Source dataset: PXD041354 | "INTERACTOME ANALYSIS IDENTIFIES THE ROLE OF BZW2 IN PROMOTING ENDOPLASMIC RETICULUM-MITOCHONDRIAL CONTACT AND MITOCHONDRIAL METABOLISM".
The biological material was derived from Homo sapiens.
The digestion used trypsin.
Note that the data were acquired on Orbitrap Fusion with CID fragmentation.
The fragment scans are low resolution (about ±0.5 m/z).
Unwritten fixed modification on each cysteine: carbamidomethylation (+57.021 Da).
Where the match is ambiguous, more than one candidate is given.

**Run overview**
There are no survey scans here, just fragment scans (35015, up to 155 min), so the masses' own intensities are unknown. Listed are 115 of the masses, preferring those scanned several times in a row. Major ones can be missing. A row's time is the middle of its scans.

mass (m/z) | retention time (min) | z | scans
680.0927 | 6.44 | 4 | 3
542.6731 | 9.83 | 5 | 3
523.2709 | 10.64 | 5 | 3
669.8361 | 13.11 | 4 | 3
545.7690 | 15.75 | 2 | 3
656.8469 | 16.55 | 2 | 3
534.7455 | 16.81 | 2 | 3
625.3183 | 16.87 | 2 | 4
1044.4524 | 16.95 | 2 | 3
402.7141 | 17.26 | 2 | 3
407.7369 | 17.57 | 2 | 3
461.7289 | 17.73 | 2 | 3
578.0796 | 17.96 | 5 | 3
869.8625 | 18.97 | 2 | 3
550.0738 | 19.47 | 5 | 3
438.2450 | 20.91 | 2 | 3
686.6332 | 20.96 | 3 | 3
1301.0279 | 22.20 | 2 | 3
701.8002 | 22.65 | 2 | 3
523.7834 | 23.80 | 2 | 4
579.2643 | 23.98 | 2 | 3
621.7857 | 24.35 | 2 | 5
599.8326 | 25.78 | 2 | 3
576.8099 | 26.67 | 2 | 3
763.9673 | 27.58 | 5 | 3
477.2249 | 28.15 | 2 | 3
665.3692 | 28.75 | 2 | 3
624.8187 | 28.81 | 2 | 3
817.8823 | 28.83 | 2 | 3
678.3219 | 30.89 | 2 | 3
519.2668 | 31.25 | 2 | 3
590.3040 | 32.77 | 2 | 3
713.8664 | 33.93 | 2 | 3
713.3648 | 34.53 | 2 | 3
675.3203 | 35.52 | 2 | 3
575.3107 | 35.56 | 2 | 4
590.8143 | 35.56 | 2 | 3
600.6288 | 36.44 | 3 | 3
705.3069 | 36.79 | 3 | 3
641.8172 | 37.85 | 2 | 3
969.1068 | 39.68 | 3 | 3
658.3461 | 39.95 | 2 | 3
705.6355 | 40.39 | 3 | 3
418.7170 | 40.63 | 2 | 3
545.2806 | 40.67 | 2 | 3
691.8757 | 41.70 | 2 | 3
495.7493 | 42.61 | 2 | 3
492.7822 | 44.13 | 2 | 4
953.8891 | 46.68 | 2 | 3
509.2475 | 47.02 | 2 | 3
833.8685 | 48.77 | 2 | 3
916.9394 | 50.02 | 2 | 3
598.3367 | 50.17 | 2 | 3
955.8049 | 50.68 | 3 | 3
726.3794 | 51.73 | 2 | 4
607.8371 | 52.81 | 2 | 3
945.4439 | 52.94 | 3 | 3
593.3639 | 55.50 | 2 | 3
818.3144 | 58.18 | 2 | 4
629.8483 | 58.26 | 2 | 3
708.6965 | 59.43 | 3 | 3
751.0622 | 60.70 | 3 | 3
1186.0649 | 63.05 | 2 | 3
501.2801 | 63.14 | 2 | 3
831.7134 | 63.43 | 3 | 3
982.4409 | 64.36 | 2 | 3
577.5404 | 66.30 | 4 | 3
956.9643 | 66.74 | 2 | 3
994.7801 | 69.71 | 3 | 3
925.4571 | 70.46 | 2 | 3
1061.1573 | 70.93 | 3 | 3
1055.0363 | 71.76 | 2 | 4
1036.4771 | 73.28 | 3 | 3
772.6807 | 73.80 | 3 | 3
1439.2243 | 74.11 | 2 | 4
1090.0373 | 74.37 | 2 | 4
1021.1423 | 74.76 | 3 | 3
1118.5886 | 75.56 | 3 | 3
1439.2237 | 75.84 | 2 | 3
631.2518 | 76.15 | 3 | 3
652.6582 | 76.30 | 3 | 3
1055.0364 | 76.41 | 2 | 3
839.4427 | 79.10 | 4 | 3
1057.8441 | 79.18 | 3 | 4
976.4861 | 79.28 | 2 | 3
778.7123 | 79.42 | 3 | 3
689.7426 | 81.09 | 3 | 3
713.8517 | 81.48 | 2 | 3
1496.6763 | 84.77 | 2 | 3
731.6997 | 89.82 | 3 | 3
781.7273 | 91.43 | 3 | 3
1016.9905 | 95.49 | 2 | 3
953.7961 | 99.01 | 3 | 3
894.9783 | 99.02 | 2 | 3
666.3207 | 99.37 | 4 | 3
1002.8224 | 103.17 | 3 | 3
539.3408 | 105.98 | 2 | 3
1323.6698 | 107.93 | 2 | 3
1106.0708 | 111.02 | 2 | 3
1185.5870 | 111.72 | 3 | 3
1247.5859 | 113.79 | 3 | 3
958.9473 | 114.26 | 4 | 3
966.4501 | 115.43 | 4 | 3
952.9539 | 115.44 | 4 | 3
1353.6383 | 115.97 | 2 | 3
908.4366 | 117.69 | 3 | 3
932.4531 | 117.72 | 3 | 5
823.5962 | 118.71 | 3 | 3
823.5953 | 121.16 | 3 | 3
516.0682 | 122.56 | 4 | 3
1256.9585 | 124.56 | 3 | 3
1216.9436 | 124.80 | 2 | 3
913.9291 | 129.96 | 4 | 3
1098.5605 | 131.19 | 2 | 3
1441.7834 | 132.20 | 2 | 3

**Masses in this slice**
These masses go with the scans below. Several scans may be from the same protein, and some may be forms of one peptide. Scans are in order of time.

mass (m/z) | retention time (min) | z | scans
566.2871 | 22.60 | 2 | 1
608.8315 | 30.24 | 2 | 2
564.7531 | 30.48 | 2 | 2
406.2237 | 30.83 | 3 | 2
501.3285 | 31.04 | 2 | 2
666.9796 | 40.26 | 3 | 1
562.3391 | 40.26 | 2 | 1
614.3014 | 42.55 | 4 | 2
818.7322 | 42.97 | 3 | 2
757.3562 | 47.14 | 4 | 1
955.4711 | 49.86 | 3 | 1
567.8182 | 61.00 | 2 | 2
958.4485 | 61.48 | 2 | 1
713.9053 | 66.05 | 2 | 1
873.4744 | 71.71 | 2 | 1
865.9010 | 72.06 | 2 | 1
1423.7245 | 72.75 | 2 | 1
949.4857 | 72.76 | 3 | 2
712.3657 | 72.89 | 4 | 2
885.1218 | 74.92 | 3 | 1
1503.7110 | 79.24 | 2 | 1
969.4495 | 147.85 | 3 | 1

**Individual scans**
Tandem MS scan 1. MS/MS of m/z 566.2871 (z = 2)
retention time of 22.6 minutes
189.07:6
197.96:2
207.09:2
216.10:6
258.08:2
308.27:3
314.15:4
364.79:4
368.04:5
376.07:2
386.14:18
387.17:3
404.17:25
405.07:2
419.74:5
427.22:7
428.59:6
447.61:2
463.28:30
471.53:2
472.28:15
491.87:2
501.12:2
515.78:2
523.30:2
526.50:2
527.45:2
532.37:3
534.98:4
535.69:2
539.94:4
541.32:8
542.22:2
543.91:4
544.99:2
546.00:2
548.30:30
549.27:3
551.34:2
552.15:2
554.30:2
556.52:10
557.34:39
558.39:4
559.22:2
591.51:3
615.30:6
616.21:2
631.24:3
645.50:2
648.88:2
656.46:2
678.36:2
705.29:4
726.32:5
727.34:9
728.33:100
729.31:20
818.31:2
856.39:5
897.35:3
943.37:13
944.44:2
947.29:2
Peak assignments: [(314.15, "y2"), (427.22, "y3"), (631.24, "y5"), (728.33, "y6"), (364.79, "y6 2+"), (856.39, "y7"), (943.37, "y8"), (472.28, "y8 2+"), (515.78, "y9 2+"), (189.07, "b2"), (404.17, "b4"), (501.12, "b5"), (705.29, "b7"), (818.31, "b8"), (463.28, "y8-H2O 2+"), (258.08, "b3-H2O"), (386.14, "b4-H2O"), (557.34, "p-H2O 2+"), (405.07, "b4 M+1"), (729.31, "y6 M+1"), (944.44, "y8 M+1")]
Possible identities: {"TSSQPGFLER[Label:13C(6)15N(4)]": 0.99}
From: Transmembrane protein 43 (TMEM43, Q9BTV4)

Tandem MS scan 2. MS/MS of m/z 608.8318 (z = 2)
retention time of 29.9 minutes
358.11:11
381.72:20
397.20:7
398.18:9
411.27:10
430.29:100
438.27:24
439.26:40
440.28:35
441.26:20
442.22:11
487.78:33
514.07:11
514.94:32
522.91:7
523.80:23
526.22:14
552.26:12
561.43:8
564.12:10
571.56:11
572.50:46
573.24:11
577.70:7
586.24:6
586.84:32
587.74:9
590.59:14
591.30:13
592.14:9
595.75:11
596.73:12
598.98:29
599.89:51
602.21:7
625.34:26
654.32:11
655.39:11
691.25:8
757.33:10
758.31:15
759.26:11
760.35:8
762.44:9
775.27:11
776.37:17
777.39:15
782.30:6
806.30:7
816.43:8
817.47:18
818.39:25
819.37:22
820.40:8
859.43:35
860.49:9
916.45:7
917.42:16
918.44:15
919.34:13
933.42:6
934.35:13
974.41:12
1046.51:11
Peak assignments: [(411.27, "y3"), (526.22, "y4"), (625.34, "y5"), (762.44, "y6"), (381.72, "y6 2+"), (859.43, "y7"), (430.29, "y7 2+"), (974.41, "y8"), (487.78, "y8 2+"), (552.26, "y9 2+"), (358.11, "b3"), (691.25, "b6"), (806.30, "b7"), (599.89, "p-H2O 2+"), (860.49, "y7 M+1")]
Possible identities: {"LEDPHVDIIR[Label:13C(6)15N(4)]": 0.99}
From: Transmembrane protein 43 (TMEM43, Q9BTV4)

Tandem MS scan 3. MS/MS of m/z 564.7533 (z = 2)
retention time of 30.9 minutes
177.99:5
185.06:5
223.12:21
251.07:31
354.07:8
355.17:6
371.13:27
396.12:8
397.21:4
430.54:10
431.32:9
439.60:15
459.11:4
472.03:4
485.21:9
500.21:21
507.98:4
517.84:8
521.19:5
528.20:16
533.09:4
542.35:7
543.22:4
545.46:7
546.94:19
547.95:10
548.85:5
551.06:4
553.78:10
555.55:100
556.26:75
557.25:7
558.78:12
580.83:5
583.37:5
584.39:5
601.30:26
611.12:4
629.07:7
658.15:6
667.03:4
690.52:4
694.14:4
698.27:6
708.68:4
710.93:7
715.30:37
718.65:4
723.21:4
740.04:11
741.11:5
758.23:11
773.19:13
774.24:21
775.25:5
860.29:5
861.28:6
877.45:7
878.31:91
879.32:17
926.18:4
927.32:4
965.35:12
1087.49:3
Peak assignments: [(185.06, "y1"), (371.13, "y2"), (500.21, "y3"), (601.30, "y4"), (715.30, "y5"), (878.31, "y6"), (439.60, "y6 2+"), (965.35, "y7"), (251.07, "b2"), (528.20, "b4"), (629.07, "b5"), (758.23, "b6"), (354.07, "y2-NH3"), (698.27, "y5-NH3"), (860.29, "y6-H2O"), (861.28, "y6-NH3"), (396.12, "b3-H2O"), (611.12, "b5-H2O"), (223.12, "a2"), (555.55, "p-H2O 2+"), (879.32, "y6 M+1")]
Possible identities: {"YSYNTEWR[Label:13C(6)15N(4)]": 0.99}
From: Transmembrane protein 43 (TMEM43, Q9BTV4)

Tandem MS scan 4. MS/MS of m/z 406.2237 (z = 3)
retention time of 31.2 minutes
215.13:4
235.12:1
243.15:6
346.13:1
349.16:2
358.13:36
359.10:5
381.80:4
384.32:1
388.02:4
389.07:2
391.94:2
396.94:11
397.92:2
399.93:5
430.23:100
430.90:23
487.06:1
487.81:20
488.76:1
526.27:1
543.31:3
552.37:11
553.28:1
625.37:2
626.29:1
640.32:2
Same neutral mass as scan 2, in a different charge state. Recurring here: that scan's b3, y6 2+, y7 2+, y8 2+ and y9 2+.
Peak assignments: [(381.80, "y6 2+"), (430.23, "y7 2+"), (487.81, "y8 2+"), (552.37, "y9 2+"), (243.15, "b2"), (358.13, "b3"), (543.31, "y9-H2O 2+"), (215.13, "a2"), (359.10, "b3 M+1")]
Possible identities: {"LEDPHVDIIR[Label:13C(6)15N(4)]": 0.99}
From: Transmembrane protein 43 (TMEM43, Q9BTV4)

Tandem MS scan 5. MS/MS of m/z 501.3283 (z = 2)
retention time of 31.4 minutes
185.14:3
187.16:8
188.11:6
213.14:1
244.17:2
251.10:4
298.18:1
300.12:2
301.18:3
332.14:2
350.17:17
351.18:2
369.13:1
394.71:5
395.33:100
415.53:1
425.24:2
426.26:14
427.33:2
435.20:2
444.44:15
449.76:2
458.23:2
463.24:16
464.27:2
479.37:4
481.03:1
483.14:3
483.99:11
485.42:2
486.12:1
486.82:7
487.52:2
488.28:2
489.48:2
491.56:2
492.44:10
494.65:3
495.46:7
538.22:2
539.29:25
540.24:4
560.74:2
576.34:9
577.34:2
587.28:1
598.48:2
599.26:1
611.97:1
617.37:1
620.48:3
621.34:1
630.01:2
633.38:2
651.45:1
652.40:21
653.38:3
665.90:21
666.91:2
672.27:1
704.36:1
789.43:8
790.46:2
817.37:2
Peak assignments: [(426.26, "y4"), (539.29, "y5"), (652.40, "y6"), (789.43, "y7"), (395.33, "y7 2+"), (350.17, "b3"), (463.24, "b4"), (576.34, "b5"), (332.14, "b3-H2O"), (492.44, "p-H2O 2+"), (427.33, "y4 M+1"), (464.27, "b4 M+1"), (540.24, "y5 M+1"), (577.34, "b5 M+1"), (653.38, "y6 M+1"), (790.46, "y7 M+1")]
Possible identities: {"LVHIIGALR[Label:13C(6)15N(4)]": 0.99}
From: Transmembrane protein 43 (TMEM43, Q9BTV4)

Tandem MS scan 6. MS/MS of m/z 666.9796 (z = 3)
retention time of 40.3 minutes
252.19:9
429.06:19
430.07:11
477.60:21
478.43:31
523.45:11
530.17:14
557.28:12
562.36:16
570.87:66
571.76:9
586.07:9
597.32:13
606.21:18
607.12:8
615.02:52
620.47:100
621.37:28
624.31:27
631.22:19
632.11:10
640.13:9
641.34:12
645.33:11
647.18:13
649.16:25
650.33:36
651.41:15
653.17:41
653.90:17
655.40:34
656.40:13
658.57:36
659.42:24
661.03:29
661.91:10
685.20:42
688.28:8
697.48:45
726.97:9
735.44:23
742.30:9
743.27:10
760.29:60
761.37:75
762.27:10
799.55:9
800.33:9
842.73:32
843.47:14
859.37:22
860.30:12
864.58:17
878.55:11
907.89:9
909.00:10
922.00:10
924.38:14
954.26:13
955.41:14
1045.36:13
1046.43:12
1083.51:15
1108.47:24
Peak assignments: [(530.17, "y4"), (631.22, "y5"), (760.29, "y6"), (859.37, "y7"), (1045.36, "y8"), (523.45, "y8 2+"), (954.26, "b7"), (477.60, "b7 2+"), (570.87, "b8 2+"), (620.47, "b9 2+"), (685.20, "b10 2+"), (735.44, "b11 2+"), (800.33, "b12 2+"), (864.58, "b13 2+"), (742.30, "y6-H2O"), (743.27, "y6-NH3"), (645.33, "b5-H2O"), (907.89, "b14 2+ or y14-H2O 2+"), (661.03, "p-H2O 3+"), (632.11, "y5 M+1"), (860.30, "y7 M+1")]
Possible identities: {"R[Label:13C(6)15N(4)]HVEMYQWVETEESR[Label:13C(6)15N(4)]": 0.99}
From: Transmembrane protein 43 (TMEM43, Q9BTV4)

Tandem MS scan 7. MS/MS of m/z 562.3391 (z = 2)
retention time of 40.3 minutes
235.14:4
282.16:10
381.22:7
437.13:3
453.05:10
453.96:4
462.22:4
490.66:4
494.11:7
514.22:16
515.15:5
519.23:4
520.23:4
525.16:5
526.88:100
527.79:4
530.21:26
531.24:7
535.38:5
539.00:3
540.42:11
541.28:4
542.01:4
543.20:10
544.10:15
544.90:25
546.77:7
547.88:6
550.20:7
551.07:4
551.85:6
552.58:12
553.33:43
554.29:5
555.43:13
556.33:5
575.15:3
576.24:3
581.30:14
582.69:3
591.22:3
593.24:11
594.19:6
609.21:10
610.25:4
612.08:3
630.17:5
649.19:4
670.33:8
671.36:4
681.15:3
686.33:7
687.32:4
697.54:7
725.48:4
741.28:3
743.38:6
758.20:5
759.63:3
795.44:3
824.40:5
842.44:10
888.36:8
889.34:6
Peak assignments: [(282.16, "y2"), (381.22, "y3"), (581.30, "y5"), (795.44, "y7"), (543.20, "b5"), (743.38, "b7"), (842.44, "b8"), (525.16, "b5-H2O"), (824.40, "b8-H2O"), (553.33, "p-H2O 2+")]
Possible identities: {"LSQTLSLVPR[Label:13C(6)15N(4)]": 0.99}
From: Galactosylgalactosylxylosylprotein 3-beta-glucuronosyltransferase 3 (B3GAT3, O94766)

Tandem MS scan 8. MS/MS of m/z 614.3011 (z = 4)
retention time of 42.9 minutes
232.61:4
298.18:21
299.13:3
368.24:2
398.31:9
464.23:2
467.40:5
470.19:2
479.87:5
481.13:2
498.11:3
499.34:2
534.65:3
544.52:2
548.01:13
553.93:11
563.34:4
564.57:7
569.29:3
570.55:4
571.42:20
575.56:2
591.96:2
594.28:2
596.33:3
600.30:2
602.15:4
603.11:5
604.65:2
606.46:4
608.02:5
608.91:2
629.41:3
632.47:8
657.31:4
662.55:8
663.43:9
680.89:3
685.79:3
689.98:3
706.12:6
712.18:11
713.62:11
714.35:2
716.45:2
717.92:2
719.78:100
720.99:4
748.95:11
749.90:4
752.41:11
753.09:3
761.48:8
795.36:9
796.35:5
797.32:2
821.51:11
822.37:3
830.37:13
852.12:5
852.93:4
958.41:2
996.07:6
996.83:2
Peak assignments: [(298.18, "y2"), (470.19, "y4"), (569.29, "y5"), (795.36, "y7"), (958.41, "y8"), (596.33, "y10 2+"), (717.92, "y12 2+"), (761.48, "y13 2+"), (680.89, "b11 2+"), (748.95, "b12 2+"), (719.78, "b18 3+"), (752.41, "y13-H2O 2+"), (398.31, "y7 2+ or y10 3+"), (553.93, "y14 3+ or b13 3+"), (830.37, "b13 2+ or y14 2+")]
Possible identities: {"R[Label:13C(6)15N(4)]GDFFYHSENPK[Label:13C(6)15N(2)]YPEVGDLR[Label:13C(6)15N(4)]": 0.99}
From: Transmembrane protein 43 (TMEM43, Q9BTV4)

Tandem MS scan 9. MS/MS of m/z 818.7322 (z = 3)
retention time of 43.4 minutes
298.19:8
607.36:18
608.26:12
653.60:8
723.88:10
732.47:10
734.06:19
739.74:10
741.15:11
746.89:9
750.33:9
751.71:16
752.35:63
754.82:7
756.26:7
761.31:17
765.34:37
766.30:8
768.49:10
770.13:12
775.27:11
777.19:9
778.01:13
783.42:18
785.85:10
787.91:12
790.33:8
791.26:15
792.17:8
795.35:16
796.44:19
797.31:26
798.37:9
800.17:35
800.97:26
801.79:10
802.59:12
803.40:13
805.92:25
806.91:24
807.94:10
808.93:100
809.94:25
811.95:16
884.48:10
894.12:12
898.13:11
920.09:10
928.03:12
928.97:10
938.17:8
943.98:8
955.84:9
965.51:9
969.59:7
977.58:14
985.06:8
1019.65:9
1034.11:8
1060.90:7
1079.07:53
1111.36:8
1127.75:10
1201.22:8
Peak assignments: -
Possible identities: no reliable match

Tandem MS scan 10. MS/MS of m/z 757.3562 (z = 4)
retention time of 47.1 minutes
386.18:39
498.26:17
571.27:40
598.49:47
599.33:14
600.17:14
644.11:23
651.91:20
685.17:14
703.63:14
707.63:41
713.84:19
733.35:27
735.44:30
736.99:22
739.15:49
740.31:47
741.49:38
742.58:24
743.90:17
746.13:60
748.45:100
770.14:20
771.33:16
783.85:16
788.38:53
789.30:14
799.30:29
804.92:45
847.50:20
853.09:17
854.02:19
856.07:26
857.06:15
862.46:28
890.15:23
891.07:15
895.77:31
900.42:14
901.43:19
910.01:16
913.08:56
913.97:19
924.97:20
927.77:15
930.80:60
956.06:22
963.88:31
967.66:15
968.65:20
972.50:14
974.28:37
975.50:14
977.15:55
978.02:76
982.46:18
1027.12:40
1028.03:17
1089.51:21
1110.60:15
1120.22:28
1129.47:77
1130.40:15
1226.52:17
Peak assignments: [(733.35, "y12 2+"), (862.46, "y14 2+"), (913.08, "y15 2+"), (1027.12, "y17 2+"), (685.17, "y17 3+"), (1120.22, "y18 2+"), (930.80, "y22 3+"), (788.38, "b6"), (974.28, "b7"), (972.50, "b15 2+"), (736.99, "b17 3+"), (1226.52, "b19 2+"), (789.30, "b6 M+1")]
Possible identities: {"HVEMYQWVETEESR[Label:13C(6)15N(4)]EYTEDGQVK[Label:13C(6)15N(2)]K[Label:13C(6)15N(2)]": 0.99}
From: Transmembrane protein 43 (TMEM43, Q9BTV4)

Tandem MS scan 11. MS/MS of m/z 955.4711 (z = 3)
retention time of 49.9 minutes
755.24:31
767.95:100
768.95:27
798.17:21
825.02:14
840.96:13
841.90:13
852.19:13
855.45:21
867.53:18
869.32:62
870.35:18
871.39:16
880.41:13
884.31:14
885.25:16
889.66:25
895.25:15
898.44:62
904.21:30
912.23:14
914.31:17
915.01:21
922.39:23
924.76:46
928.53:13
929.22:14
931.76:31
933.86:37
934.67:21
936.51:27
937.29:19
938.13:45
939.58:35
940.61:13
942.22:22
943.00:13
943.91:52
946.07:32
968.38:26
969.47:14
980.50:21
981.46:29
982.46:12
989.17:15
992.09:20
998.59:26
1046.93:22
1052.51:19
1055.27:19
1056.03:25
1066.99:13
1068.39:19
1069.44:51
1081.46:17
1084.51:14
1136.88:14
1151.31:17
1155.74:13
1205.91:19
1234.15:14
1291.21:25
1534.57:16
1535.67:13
Peak assignments: [(755.24, "y7"), (869.32, "y8"), (968.38, "y9"), (1069.44, "y10"), (855.45, "y16 2+"), (992.09, "y19 2+"), (981.46, "b10"), (1068.39, "b11"), (841.90, "b17 2+"), (898.44, "b18 2+"), (998.59, "b20 2+"), (1084.51, "b22 2+"), (1234.15, "b25 2+"), (1291.21, "b26 2+"), (1056.03, "y20 2+ or b21 2+"), (870.35, "y8 M+1"), (969.47, "y9 M+1"), (982.46, "b10 M+1")]
Possible identities: {"SGK[Label:13C(6)15N(2)]GDSTLQVSSGLNENLTVNGGGWNEK[Label:13C(6)15N(2)]": 0.90}
From: Protein LYRIC (MTDH, Q86UE4)

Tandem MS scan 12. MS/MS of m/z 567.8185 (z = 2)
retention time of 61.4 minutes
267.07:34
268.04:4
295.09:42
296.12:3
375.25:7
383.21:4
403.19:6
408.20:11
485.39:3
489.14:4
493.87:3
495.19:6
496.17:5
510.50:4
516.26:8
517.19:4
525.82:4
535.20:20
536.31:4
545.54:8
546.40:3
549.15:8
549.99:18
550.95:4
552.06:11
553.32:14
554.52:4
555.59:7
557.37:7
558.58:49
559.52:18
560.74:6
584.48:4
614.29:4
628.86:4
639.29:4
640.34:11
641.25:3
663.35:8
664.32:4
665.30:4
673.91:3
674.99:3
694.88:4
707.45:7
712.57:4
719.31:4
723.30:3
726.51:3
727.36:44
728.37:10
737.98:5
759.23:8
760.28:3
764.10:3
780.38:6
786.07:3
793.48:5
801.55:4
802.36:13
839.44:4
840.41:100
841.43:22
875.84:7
Peak assignments: [(383.21, "y3"), (553.32, "y5"), (640.34, "y6"), (727.36, "y7"), (840.41, "y8"), (295.09, "b2"), (408.20, "b3"), (495.19, "b4"), (639.29, "b6"), (267.07, "a2"), (558.58, "p-H2O 2+"), (554.52, "y5 M+1"), (641.25, "y6 M+1"), (728.37, "y7 M+1"), (841.43, "y8 M+1")]
Possible identities: {"FFLSSGLIDK[Label:13C(6)15N(2)]": 0.99}
From: Transmembrane protein 43 (TMEM43, Q9BTV4)

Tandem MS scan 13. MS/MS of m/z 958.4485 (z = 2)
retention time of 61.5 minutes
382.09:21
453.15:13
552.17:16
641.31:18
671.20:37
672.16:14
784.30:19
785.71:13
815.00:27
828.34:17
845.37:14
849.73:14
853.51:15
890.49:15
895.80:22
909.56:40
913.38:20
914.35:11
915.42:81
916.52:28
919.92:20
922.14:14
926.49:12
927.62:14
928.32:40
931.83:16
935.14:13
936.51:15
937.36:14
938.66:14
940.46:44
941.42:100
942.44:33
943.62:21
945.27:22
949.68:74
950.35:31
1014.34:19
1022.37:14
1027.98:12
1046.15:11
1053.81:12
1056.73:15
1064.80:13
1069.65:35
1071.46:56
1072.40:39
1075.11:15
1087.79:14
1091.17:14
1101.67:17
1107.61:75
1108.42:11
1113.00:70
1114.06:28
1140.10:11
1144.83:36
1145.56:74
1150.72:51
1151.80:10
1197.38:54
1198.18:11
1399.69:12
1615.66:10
Peak assignments: [(671.20, "y5"), (784.30, "y6"), (913.38, "y7"), (1014.34, "y8"), (1071.46, "y9"), (1399.69, "y12"), (1615.66, "y14"), (845.37, "b7"), (828.34, "b7-NH3"), (949.68, "p-H2O 2+"), (950.35, "p-NH3 2+"), (672.16, "y5 M+1"), (914.35, "y7 M+1"), (1072.40, "y9 M+1")]
Possible identities: {"WNTDNTLGTEISWENK[Label:13C(6)15N(2)]": 0.90}
From: Non-selective voltage-gated ion channel VDAC3 (VDAC3, Q9Y277)

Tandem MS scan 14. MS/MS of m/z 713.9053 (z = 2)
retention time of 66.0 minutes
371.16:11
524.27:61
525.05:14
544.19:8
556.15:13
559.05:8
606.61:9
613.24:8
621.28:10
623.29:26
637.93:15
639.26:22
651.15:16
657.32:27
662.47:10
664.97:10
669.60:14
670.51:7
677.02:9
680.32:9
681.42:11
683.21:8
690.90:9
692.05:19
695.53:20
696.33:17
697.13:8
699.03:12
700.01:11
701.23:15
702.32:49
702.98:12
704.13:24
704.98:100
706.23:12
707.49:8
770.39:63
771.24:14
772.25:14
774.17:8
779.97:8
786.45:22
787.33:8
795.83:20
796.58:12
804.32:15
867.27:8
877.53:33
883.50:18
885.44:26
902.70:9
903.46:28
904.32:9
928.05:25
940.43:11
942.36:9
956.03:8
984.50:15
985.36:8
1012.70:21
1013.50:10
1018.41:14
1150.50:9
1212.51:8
Peak assignments: [(524.27, "y5"), (623.29, "y6"), (770.39, "y7"), (883.50, "y8"), (984.50, "y9"), (1212.51, "y11"), (544.19, "b5"), (657.32, "b6"), (804.32, "b7"), (903.46, "b8"), (639.26, "b6-H2O"), (786.45, "b7-H2O"), (885.44, "b8-H2O"), (704.98, "p-H2O 2+"), (771.24, "y7 M+1"), (787.33, "b7-H2O M+1"), (904.32, "b8 M+1"), (985.36, "y9 M+1")]
Possible identities: {"LTLDTIFVPNTGK[Label:13C(6)15N(2)]": 0.99}
From: Non-selective voltage-gated ion channel VDAC3 (VDAC3, Q9Y277)

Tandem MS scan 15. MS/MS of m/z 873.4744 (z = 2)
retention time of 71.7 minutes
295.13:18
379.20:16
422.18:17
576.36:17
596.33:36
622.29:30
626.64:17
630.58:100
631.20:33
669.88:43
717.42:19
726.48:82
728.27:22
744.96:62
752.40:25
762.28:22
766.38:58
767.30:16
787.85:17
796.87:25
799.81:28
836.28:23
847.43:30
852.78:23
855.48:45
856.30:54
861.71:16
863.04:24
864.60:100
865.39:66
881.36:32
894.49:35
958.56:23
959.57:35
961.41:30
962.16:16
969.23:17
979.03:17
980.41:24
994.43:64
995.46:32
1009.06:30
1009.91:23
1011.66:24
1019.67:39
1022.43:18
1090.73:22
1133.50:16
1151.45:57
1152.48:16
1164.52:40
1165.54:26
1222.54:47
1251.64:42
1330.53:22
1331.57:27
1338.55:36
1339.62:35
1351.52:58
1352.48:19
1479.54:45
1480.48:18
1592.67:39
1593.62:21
Against scan 12, the neutral mass is about 611.31 Da heavier. The peaks in common include scan 12's b2. Shifted by that mass: that scan's y3 to 994.43 (y8 here), y5 to 1164.52 (y10 here), y6 to 1251.64 (y11 here), y7 to 1338.55 (y12 here).
Peak assignments: [(766.38, "y6"), (881.36, "y7"), (994.43, "y8"), (1164.52, "y10"), (1251.64, "y11"), (1338.55, "y12"), (669.88, "y12 2+"), (726.48, "y13 2+"), (799.81, "y14 2+"), (295.13, "b2"), (752.40, "b7"), (980.41, "b9"), (1330.53, "b12"), (717.42, "y13-H2O 2+"), (847.43, "b8-H2O"), (864.60, "p-H2O 2+"), (767.30, "y6 M+1"), (995.46, "y8 M+1"), (1165.54, "y10 M+1"), (1339.62, "y12 M+1")]
Possible identities: {"FFLSSGLIDK[Label:13C(6)15N(2)]VDNFK[Label:13C(6)15N(2)]": 0.99}
From: Transmembrane protein 43 (TMEM43, Q9BTV4)

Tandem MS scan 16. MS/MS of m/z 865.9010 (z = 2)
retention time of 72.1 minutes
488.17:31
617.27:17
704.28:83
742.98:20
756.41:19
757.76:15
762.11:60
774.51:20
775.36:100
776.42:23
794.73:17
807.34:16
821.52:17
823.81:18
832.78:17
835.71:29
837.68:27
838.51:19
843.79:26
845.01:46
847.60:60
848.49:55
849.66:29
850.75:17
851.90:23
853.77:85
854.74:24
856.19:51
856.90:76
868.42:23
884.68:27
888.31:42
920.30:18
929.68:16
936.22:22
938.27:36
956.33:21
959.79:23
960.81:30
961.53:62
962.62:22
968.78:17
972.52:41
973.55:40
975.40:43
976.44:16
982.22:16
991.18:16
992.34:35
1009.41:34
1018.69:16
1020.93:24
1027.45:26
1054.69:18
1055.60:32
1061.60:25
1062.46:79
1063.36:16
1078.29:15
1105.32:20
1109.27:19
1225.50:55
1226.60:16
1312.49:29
Peak assignments: [(488.17, "y4"), (617.27, "y5"), (704.28, "y6"), (775.36, "y7"), (888.31, "y8"), (975.40, "y9"), (1062.46, "y10"), (1225.50, "y11"), (1312.49, "y12"), (742.98, "y14 2+"), (956.33, "b9"), (1027.45, "b10"), (938.27, "b9-H2O"), (856.90, "p-H2O 2+"), (776.42, "y7 M+1"), (976.44, "y9 M+1"), (1063.36, "y10 M+1"), (1226.60, "y11 M+1")]
Possible identities: {"MDATSYSSIASEFGVR[Label:13C(6)15N(4)]": 0.99}
From: Protein disulfide-isomerase TMX3 (TMX3, Q96JJ7)

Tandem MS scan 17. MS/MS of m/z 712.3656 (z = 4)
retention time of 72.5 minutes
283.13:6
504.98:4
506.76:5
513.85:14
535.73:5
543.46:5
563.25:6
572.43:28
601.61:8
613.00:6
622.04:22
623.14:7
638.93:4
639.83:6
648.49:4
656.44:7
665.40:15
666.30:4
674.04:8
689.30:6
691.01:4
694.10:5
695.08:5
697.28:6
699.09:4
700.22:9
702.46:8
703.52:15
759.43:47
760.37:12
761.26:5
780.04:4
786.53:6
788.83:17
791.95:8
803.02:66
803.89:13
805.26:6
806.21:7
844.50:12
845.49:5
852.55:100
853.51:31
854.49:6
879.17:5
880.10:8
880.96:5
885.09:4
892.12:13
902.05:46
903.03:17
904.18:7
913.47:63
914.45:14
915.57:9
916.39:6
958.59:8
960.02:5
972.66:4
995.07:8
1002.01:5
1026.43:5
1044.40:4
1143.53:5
Peak assignments: [(759.43, "y14 2+"), (803.02, "y15 2+"), (852.55, "y16 2+"), (902.05, "y17 2+"), (958.59, "y18 2+"), (1002.01, "y19 2+"), (892.12, "y26 3+"), (844.50, "b9"), (1143.53, "b12"), (572.43, "b12 2+"), (622.04, "b13 2+"), (665.40, "b14 2+"), (913.47, "b10-H2O"), (845.49, "b9 M+1"), (914.45, "b10-H2O M+1")]
Possible identities: {"TATSLAEGLSLVVSPDSIHSVAPENEGR[Label:13C(6)15N(4)]": 0.90}
From: Transmembrane protein 43 (TMEM43, Q9BTV4)

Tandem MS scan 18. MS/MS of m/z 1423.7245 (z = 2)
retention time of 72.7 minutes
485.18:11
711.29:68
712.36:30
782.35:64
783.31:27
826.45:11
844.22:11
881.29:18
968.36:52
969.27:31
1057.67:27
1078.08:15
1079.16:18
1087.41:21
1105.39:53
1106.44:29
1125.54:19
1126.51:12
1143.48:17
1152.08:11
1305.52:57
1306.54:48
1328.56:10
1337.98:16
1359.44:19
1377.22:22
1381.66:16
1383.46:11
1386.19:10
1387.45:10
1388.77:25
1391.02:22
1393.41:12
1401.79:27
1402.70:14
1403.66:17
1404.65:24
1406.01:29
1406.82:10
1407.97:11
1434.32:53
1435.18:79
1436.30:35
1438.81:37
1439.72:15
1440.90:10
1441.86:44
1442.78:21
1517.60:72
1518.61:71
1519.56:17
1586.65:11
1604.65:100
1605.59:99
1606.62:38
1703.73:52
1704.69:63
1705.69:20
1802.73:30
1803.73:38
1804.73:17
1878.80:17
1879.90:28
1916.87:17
Peak assignments: [(485.18, "y4"), (711.29, "y6"), (782.35, "y7"), (881.29, "y8"), (968.36, "y9"), (1105.39, "y10"), (1305.52, "y12"), (1517.60, "y14"), (1604.65, "y15"), (1703.73, "y16"), (1802.73, "y17"), (844.22, "b9"), (1143.48, "b12"), (1878.80, "b19"), (1087.41, "y10-H2O"), (1586.65, "y15-H2O"), (1078.08, "y21-H2O 2+"), (1328.56, "y26-H2O 2+"), (826.45, "b9-H2O"), (1125.54, "b12-H2O"), (712.36, "y6 M+1"), (783.31, "y7 M+1"), (969.27, "y9 M+1"), (1106.44, "y10 M+1"), (1126.51, "b12-H2O M+1"), (1306.54, "y12 M+1"), (1518.61, "y14 M+1"), (1605.59, "y15 M+1"), (1704.69, "y16 M+1"), (1803.73, "y17 M+1")]
Possible identities: {"TATSLAEGLSLVVSPDSIHSVAPENEGR[Label:13C(6)15N(4)]": 0.99}
From: Transmembrane protein 43 (TMEM43, Q9BTV4)

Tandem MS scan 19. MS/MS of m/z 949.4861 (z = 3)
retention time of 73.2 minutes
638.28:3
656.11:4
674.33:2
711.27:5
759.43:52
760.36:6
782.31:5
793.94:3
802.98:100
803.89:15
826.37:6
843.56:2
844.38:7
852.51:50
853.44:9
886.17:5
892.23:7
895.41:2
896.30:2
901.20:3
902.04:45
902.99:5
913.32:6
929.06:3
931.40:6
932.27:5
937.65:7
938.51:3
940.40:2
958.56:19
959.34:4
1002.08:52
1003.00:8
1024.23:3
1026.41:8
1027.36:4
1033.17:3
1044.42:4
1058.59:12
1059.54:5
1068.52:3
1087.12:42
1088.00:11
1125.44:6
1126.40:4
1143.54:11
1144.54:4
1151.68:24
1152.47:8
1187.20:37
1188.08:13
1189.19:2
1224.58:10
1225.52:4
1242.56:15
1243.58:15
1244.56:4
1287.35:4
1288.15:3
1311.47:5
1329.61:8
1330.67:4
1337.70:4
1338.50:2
Same neutral mass as scan 18, at another charge and at about the same time. Shared peaks include scan 18's b9, b12, y6 and y7.
Peak assignments: [(711.27, "y6"), (782.31, "y7"), (759.43, "y14 2+"), (802.98, "y15 2+"), (852.51, "y16 2+"), (902.04, "y17 2+"), (958.56, "y18 2+"), (1002.08, "y19 2+"), (1058.59, "y20 2+"), (1087.12, "y21 2+"), (1151.68, "y22 2+"), (1187.20, "y23 2+"), (1337.70, "y26 2+"), (674.33, "b7"), (844.38, "b9"), (931.40, "b10"), (1044.42, "b11"), (1143.54, "b12"), (1242.56, "b13"), (1329.61, "b14"), (1068.52, "b22 2+"), (826.37, "b9-H2O"), (1026.41, "b11-H2O"), (1224.58, "b13-H2O"), (1027.36, "b11-H2O M+1"), (1144.54, "b12 M+1"), (1225.52, "b13-H2O M+1"), (1330.67, "b14 M+1")]
Possible identities: {"TATSLAEGLSLVVSPDSIHSVAPENEGR[Label:13C(6)15N(4)]": 0.99}
From: Transmembrane protein 43 (TMEM43, Q9BTV4)

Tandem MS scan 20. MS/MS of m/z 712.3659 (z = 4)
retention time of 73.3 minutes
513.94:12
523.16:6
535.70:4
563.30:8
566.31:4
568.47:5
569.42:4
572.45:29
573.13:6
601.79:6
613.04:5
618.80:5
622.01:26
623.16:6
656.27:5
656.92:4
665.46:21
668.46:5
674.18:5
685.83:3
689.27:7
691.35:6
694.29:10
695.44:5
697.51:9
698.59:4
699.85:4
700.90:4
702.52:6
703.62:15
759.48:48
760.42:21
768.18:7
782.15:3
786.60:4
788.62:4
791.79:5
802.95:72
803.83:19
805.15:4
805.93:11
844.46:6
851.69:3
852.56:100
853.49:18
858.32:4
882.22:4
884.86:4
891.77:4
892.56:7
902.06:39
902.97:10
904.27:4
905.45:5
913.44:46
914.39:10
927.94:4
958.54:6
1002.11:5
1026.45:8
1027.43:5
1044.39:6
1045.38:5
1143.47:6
The same precursor as scan 17. Recurring here: scan 17's b13 2+, b14 2+, y14 2+, y15 2+, y16 2+, y17 2+, y18 2+ and y19 2+.
Peak assignments: [(759.48, "y14 2+"), (802.95, "y15 2+"), (852.56, "y16 2+"), (902.06, "y17 2+"), (958.54, "y18 2+"), (1002.11, "y19 2+"), (844.46, "b9"), (572.45, "b12 2+"), (622.01, "b13 2+"), (665.46, "b14 2+"), (694.29, "y6-NH3"), (913.44, "b10-H2O"), (1026.45, "b11-H2O"), (805.93, "b17-H2O 2+"), (695.44, "y6-NH3 M+1"), (914.39, "b10-H2O M+1"), (1027.43, "b11-H2O M+1")]
Possible identities: {"TATSLAEGLSLVVSPDSIHSVAPENEGR[Label:13C(6)15N(4)]": 0.90}
From: Transmembrane protein 43 (TMEM43, Q9BTV4)

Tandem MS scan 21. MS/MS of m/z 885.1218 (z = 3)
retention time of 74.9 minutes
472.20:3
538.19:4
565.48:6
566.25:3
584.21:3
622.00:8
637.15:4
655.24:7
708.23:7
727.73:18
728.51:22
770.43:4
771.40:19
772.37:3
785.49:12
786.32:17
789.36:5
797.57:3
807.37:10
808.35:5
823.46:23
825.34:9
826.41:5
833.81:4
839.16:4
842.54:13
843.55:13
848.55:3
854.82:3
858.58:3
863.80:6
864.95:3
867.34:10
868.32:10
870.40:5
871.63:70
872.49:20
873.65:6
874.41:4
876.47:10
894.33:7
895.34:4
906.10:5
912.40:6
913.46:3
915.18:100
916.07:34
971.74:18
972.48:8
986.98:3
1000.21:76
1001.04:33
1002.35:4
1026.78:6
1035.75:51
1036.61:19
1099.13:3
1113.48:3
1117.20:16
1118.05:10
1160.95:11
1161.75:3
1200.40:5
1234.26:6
Peak assignments: [(622.00, "y12 2+"), (727.73, "y14 2+"), (785.49, "y15 2+"), (871.63, "y17 2+"), (915.18, "y18 2+"), (971.74, "y19 2+"), (1000.21, "y20 2+"), (1035.75, "y21 2+"), (1117.20, "y22 2+"), (1160.95, "y23 2+"), (1234.26, "y24 2+"), (823.46, "y24 3+"), (584.21, "b5"), (655.24, "b6"), (825.34, "b8"), (912.40, "b9"), (807.37, "b8-H2O"), (808.35, "b8-H2O M+1"), (826.41, "b8 M+1"), (913.46, "b9 M+1")]
Possible identities: {"VSFSYAGLSGDDPDLGPAHVVTVIAR[Label:13C(6)15N(4)]": 0.99}
From: Transmembrane protein 43 (TMEM43, Q9BTV4)

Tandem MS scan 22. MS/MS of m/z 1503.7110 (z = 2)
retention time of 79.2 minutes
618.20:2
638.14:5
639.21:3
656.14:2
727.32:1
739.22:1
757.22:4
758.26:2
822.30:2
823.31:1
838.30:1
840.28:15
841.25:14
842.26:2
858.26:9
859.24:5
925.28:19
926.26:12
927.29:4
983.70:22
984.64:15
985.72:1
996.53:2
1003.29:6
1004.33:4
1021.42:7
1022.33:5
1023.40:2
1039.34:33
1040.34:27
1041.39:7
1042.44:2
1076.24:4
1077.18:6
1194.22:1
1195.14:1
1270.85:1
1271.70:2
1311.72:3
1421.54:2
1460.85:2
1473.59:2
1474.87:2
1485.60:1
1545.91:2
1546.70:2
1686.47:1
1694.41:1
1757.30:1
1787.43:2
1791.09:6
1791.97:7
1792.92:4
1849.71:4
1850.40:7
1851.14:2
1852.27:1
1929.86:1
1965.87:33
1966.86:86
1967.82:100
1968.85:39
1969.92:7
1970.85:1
Peak assignments: [(1965.87, "y16"), (1039.34, "b8"), (1271.70, "y21-H2O 2+"), (1021.42, "b8-H2O"), (983.70, "y16 2+ or y7"), (1022.33, "b8-H2O M+1"), (1040.34, "b8 M+1")]
Possible identities: {"CHM[Oxidation]SCPHLSPSKSLINREEQWVHR picked at isotope +2": 0.60}
From: Histone-lysine N-methyltransferase ASH1L (ASH1L, Q9NR48), if the peptide is right

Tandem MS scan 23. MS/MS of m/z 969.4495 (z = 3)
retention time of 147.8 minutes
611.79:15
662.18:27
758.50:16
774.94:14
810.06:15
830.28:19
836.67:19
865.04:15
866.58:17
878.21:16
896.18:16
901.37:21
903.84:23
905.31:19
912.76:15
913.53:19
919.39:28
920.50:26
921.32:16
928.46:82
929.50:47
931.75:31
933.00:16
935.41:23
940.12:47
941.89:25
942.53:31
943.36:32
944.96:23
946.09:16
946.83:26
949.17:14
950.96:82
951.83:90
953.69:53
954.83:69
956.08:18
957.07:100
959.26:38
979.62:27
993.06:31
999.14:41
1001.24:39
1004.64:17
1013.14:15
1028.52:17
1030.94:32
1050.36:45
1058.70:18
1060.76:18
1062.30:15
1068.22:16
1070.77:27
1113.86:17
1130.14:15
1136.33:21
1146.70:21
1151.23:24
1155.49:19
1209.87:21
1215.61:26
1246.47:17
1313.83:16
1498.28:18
Peak assignments: [(1068.22, "y8"), (1155.49, "y9"), (830.28, "y14 2+"), (928.46, "y16 2+"), (993.06, "y17 2+"), (1028.52, "y18 2+"), (1151.23, "y21 2+"), (1050.36, "b11"), (1246.47, "b13"), (774.94, "b16 2+"), (1058.70, "b21 2+"), (1215.61, "b23 2+"), (935.41, "y7-H2O"), (662.18, "y5 or b7"), (919.39, "b19 2+ or y16-H2O 2+")]
Possible identities: {"SIFSGIGSTAEPVSQSTTSDYQWDVSR picked at isotope +1": 0.70}
From: Protein LYRIC (MTDH, Q86UE4), if the peptide is right

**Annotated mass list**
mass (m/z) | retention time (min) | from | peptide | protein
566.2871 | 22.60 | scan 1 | TSSQPGFLER[Label:13C(6)15N(4)] | TMEM43
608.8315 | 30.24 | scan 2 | LEDPHVDIIR[Label:13C(6)15N(4)] | TMEM43
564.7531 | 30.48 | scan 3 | YSYNTEWR[Label:13C(6)15N(4)] | TMEM43
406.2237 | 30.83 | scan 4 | LEDPHVDIIR[Label:13C(6)15N(4)] | TMEM43
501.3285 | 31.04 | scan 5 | LVHIIGALR[Label:13C(6)15N(4)] | TMEM43
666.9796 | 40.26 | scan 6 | R[Label:13C(6)15N(4)]HVEMYQWVETEESR[Label:13C(6)15N(4)] | TMEM43
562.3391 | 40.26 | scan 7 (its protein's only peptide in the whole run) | LSQTLSLVPR[Label:13C(6)15N(4)] | B3GAT3 (rests on one peptide)
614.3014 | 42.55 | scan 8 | R[Label:13C(6)15N(4)]GDFFYHSENPK[Label:13C(6)15N(2)]YPEVGDLR[Label:13C(6)15N(4)] | TMEM43
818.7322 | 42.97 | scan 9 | unknown | -
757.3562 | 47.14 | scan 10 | HVEMYQWVETEESR[Label:13C(6)15N(4)]EYTEDGQVK[Label:13C(6)15N(2)]K[Label:13C(6)15N(2)] | TMEM43
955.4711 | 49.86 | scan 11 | SGK[Label:13C(6)15N(2)]GDSTLQVSSGLNENLTVNGGGWNEK[Label:13C(6)15N(2)] | MTDH
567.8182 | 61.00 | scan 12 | FFLSSGLIDK[Label:13C(6)15N(2)] | TMEM43
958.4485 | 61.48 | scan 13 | WNTDNTLGTEISWENK[Label:13C(6)15N(2)] | VDAC3
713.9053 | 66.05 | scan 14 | LTLDTIFVPNTGK[Label:13C(6)15N(2)] | VDAC3
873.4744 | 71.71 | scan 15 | FFLSSGLIDK[Label:13C(6)15N(2)]VDNFK[Label:13C(6)15N(2)] | TMEM43
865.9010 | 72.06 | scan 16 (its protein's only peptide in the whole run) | MDATSYSSIASEFGVR[Label:13C(6)15N(4)] | TMX3 (rests on one peptide)
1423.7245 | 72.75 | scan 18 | TATSLAEGLSLVVSPDSIHSVAPENEGR[Label:13C(6)15N(4)] | TMEM43
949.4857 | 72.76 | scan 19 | TATSLAEGLSLVVSPDSIHSVAPENEGR[Label:13C(6)15N(4)] | TMEM43
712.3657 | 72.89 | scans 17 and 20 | TATSLAEGLSLVVSPDSIHSVAPENEGR[Label:13C(6)15N(4)] | TMEM43
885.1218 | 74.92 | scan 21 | VSFSYAGLSGDDPDLGPAHVVTVIAR[Label:13C(6)15N(4)] | TMEM43
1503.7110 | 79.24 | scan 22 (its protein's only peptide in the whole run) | CHM[Oxidation]SCPHLSPSKSLINREEQWVHR picked at isotope +2 (uncertain) | ASH1L, if the peptide is right (rests on one peptide)
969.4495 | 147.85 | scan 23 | SIFSGIGSTAEPVSQSTTSDYQWDVSR picked at isotope +1 (uncertain) | MTDH, if the peptide is right

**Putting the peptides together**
- Scans 1, 2, 3, 4, 5, 6, 8, 10, 12, 15, 17, 18, 19, 20 and 21: 11 peptides of Transmembrane protein 43 (TMEM43, Q9BTV4). These scans cover residues 19-28, 60-96, 117-141, 145-152, 190-204 and 211-266 of its 400 residues.
- Scans 13 and 14: 2 peptides of Non-selective voltage-gated ion channel VDAC3 (VDAC3, Q9Y277). These scans cover residues 75-90 and 97-109 of its 283 residues.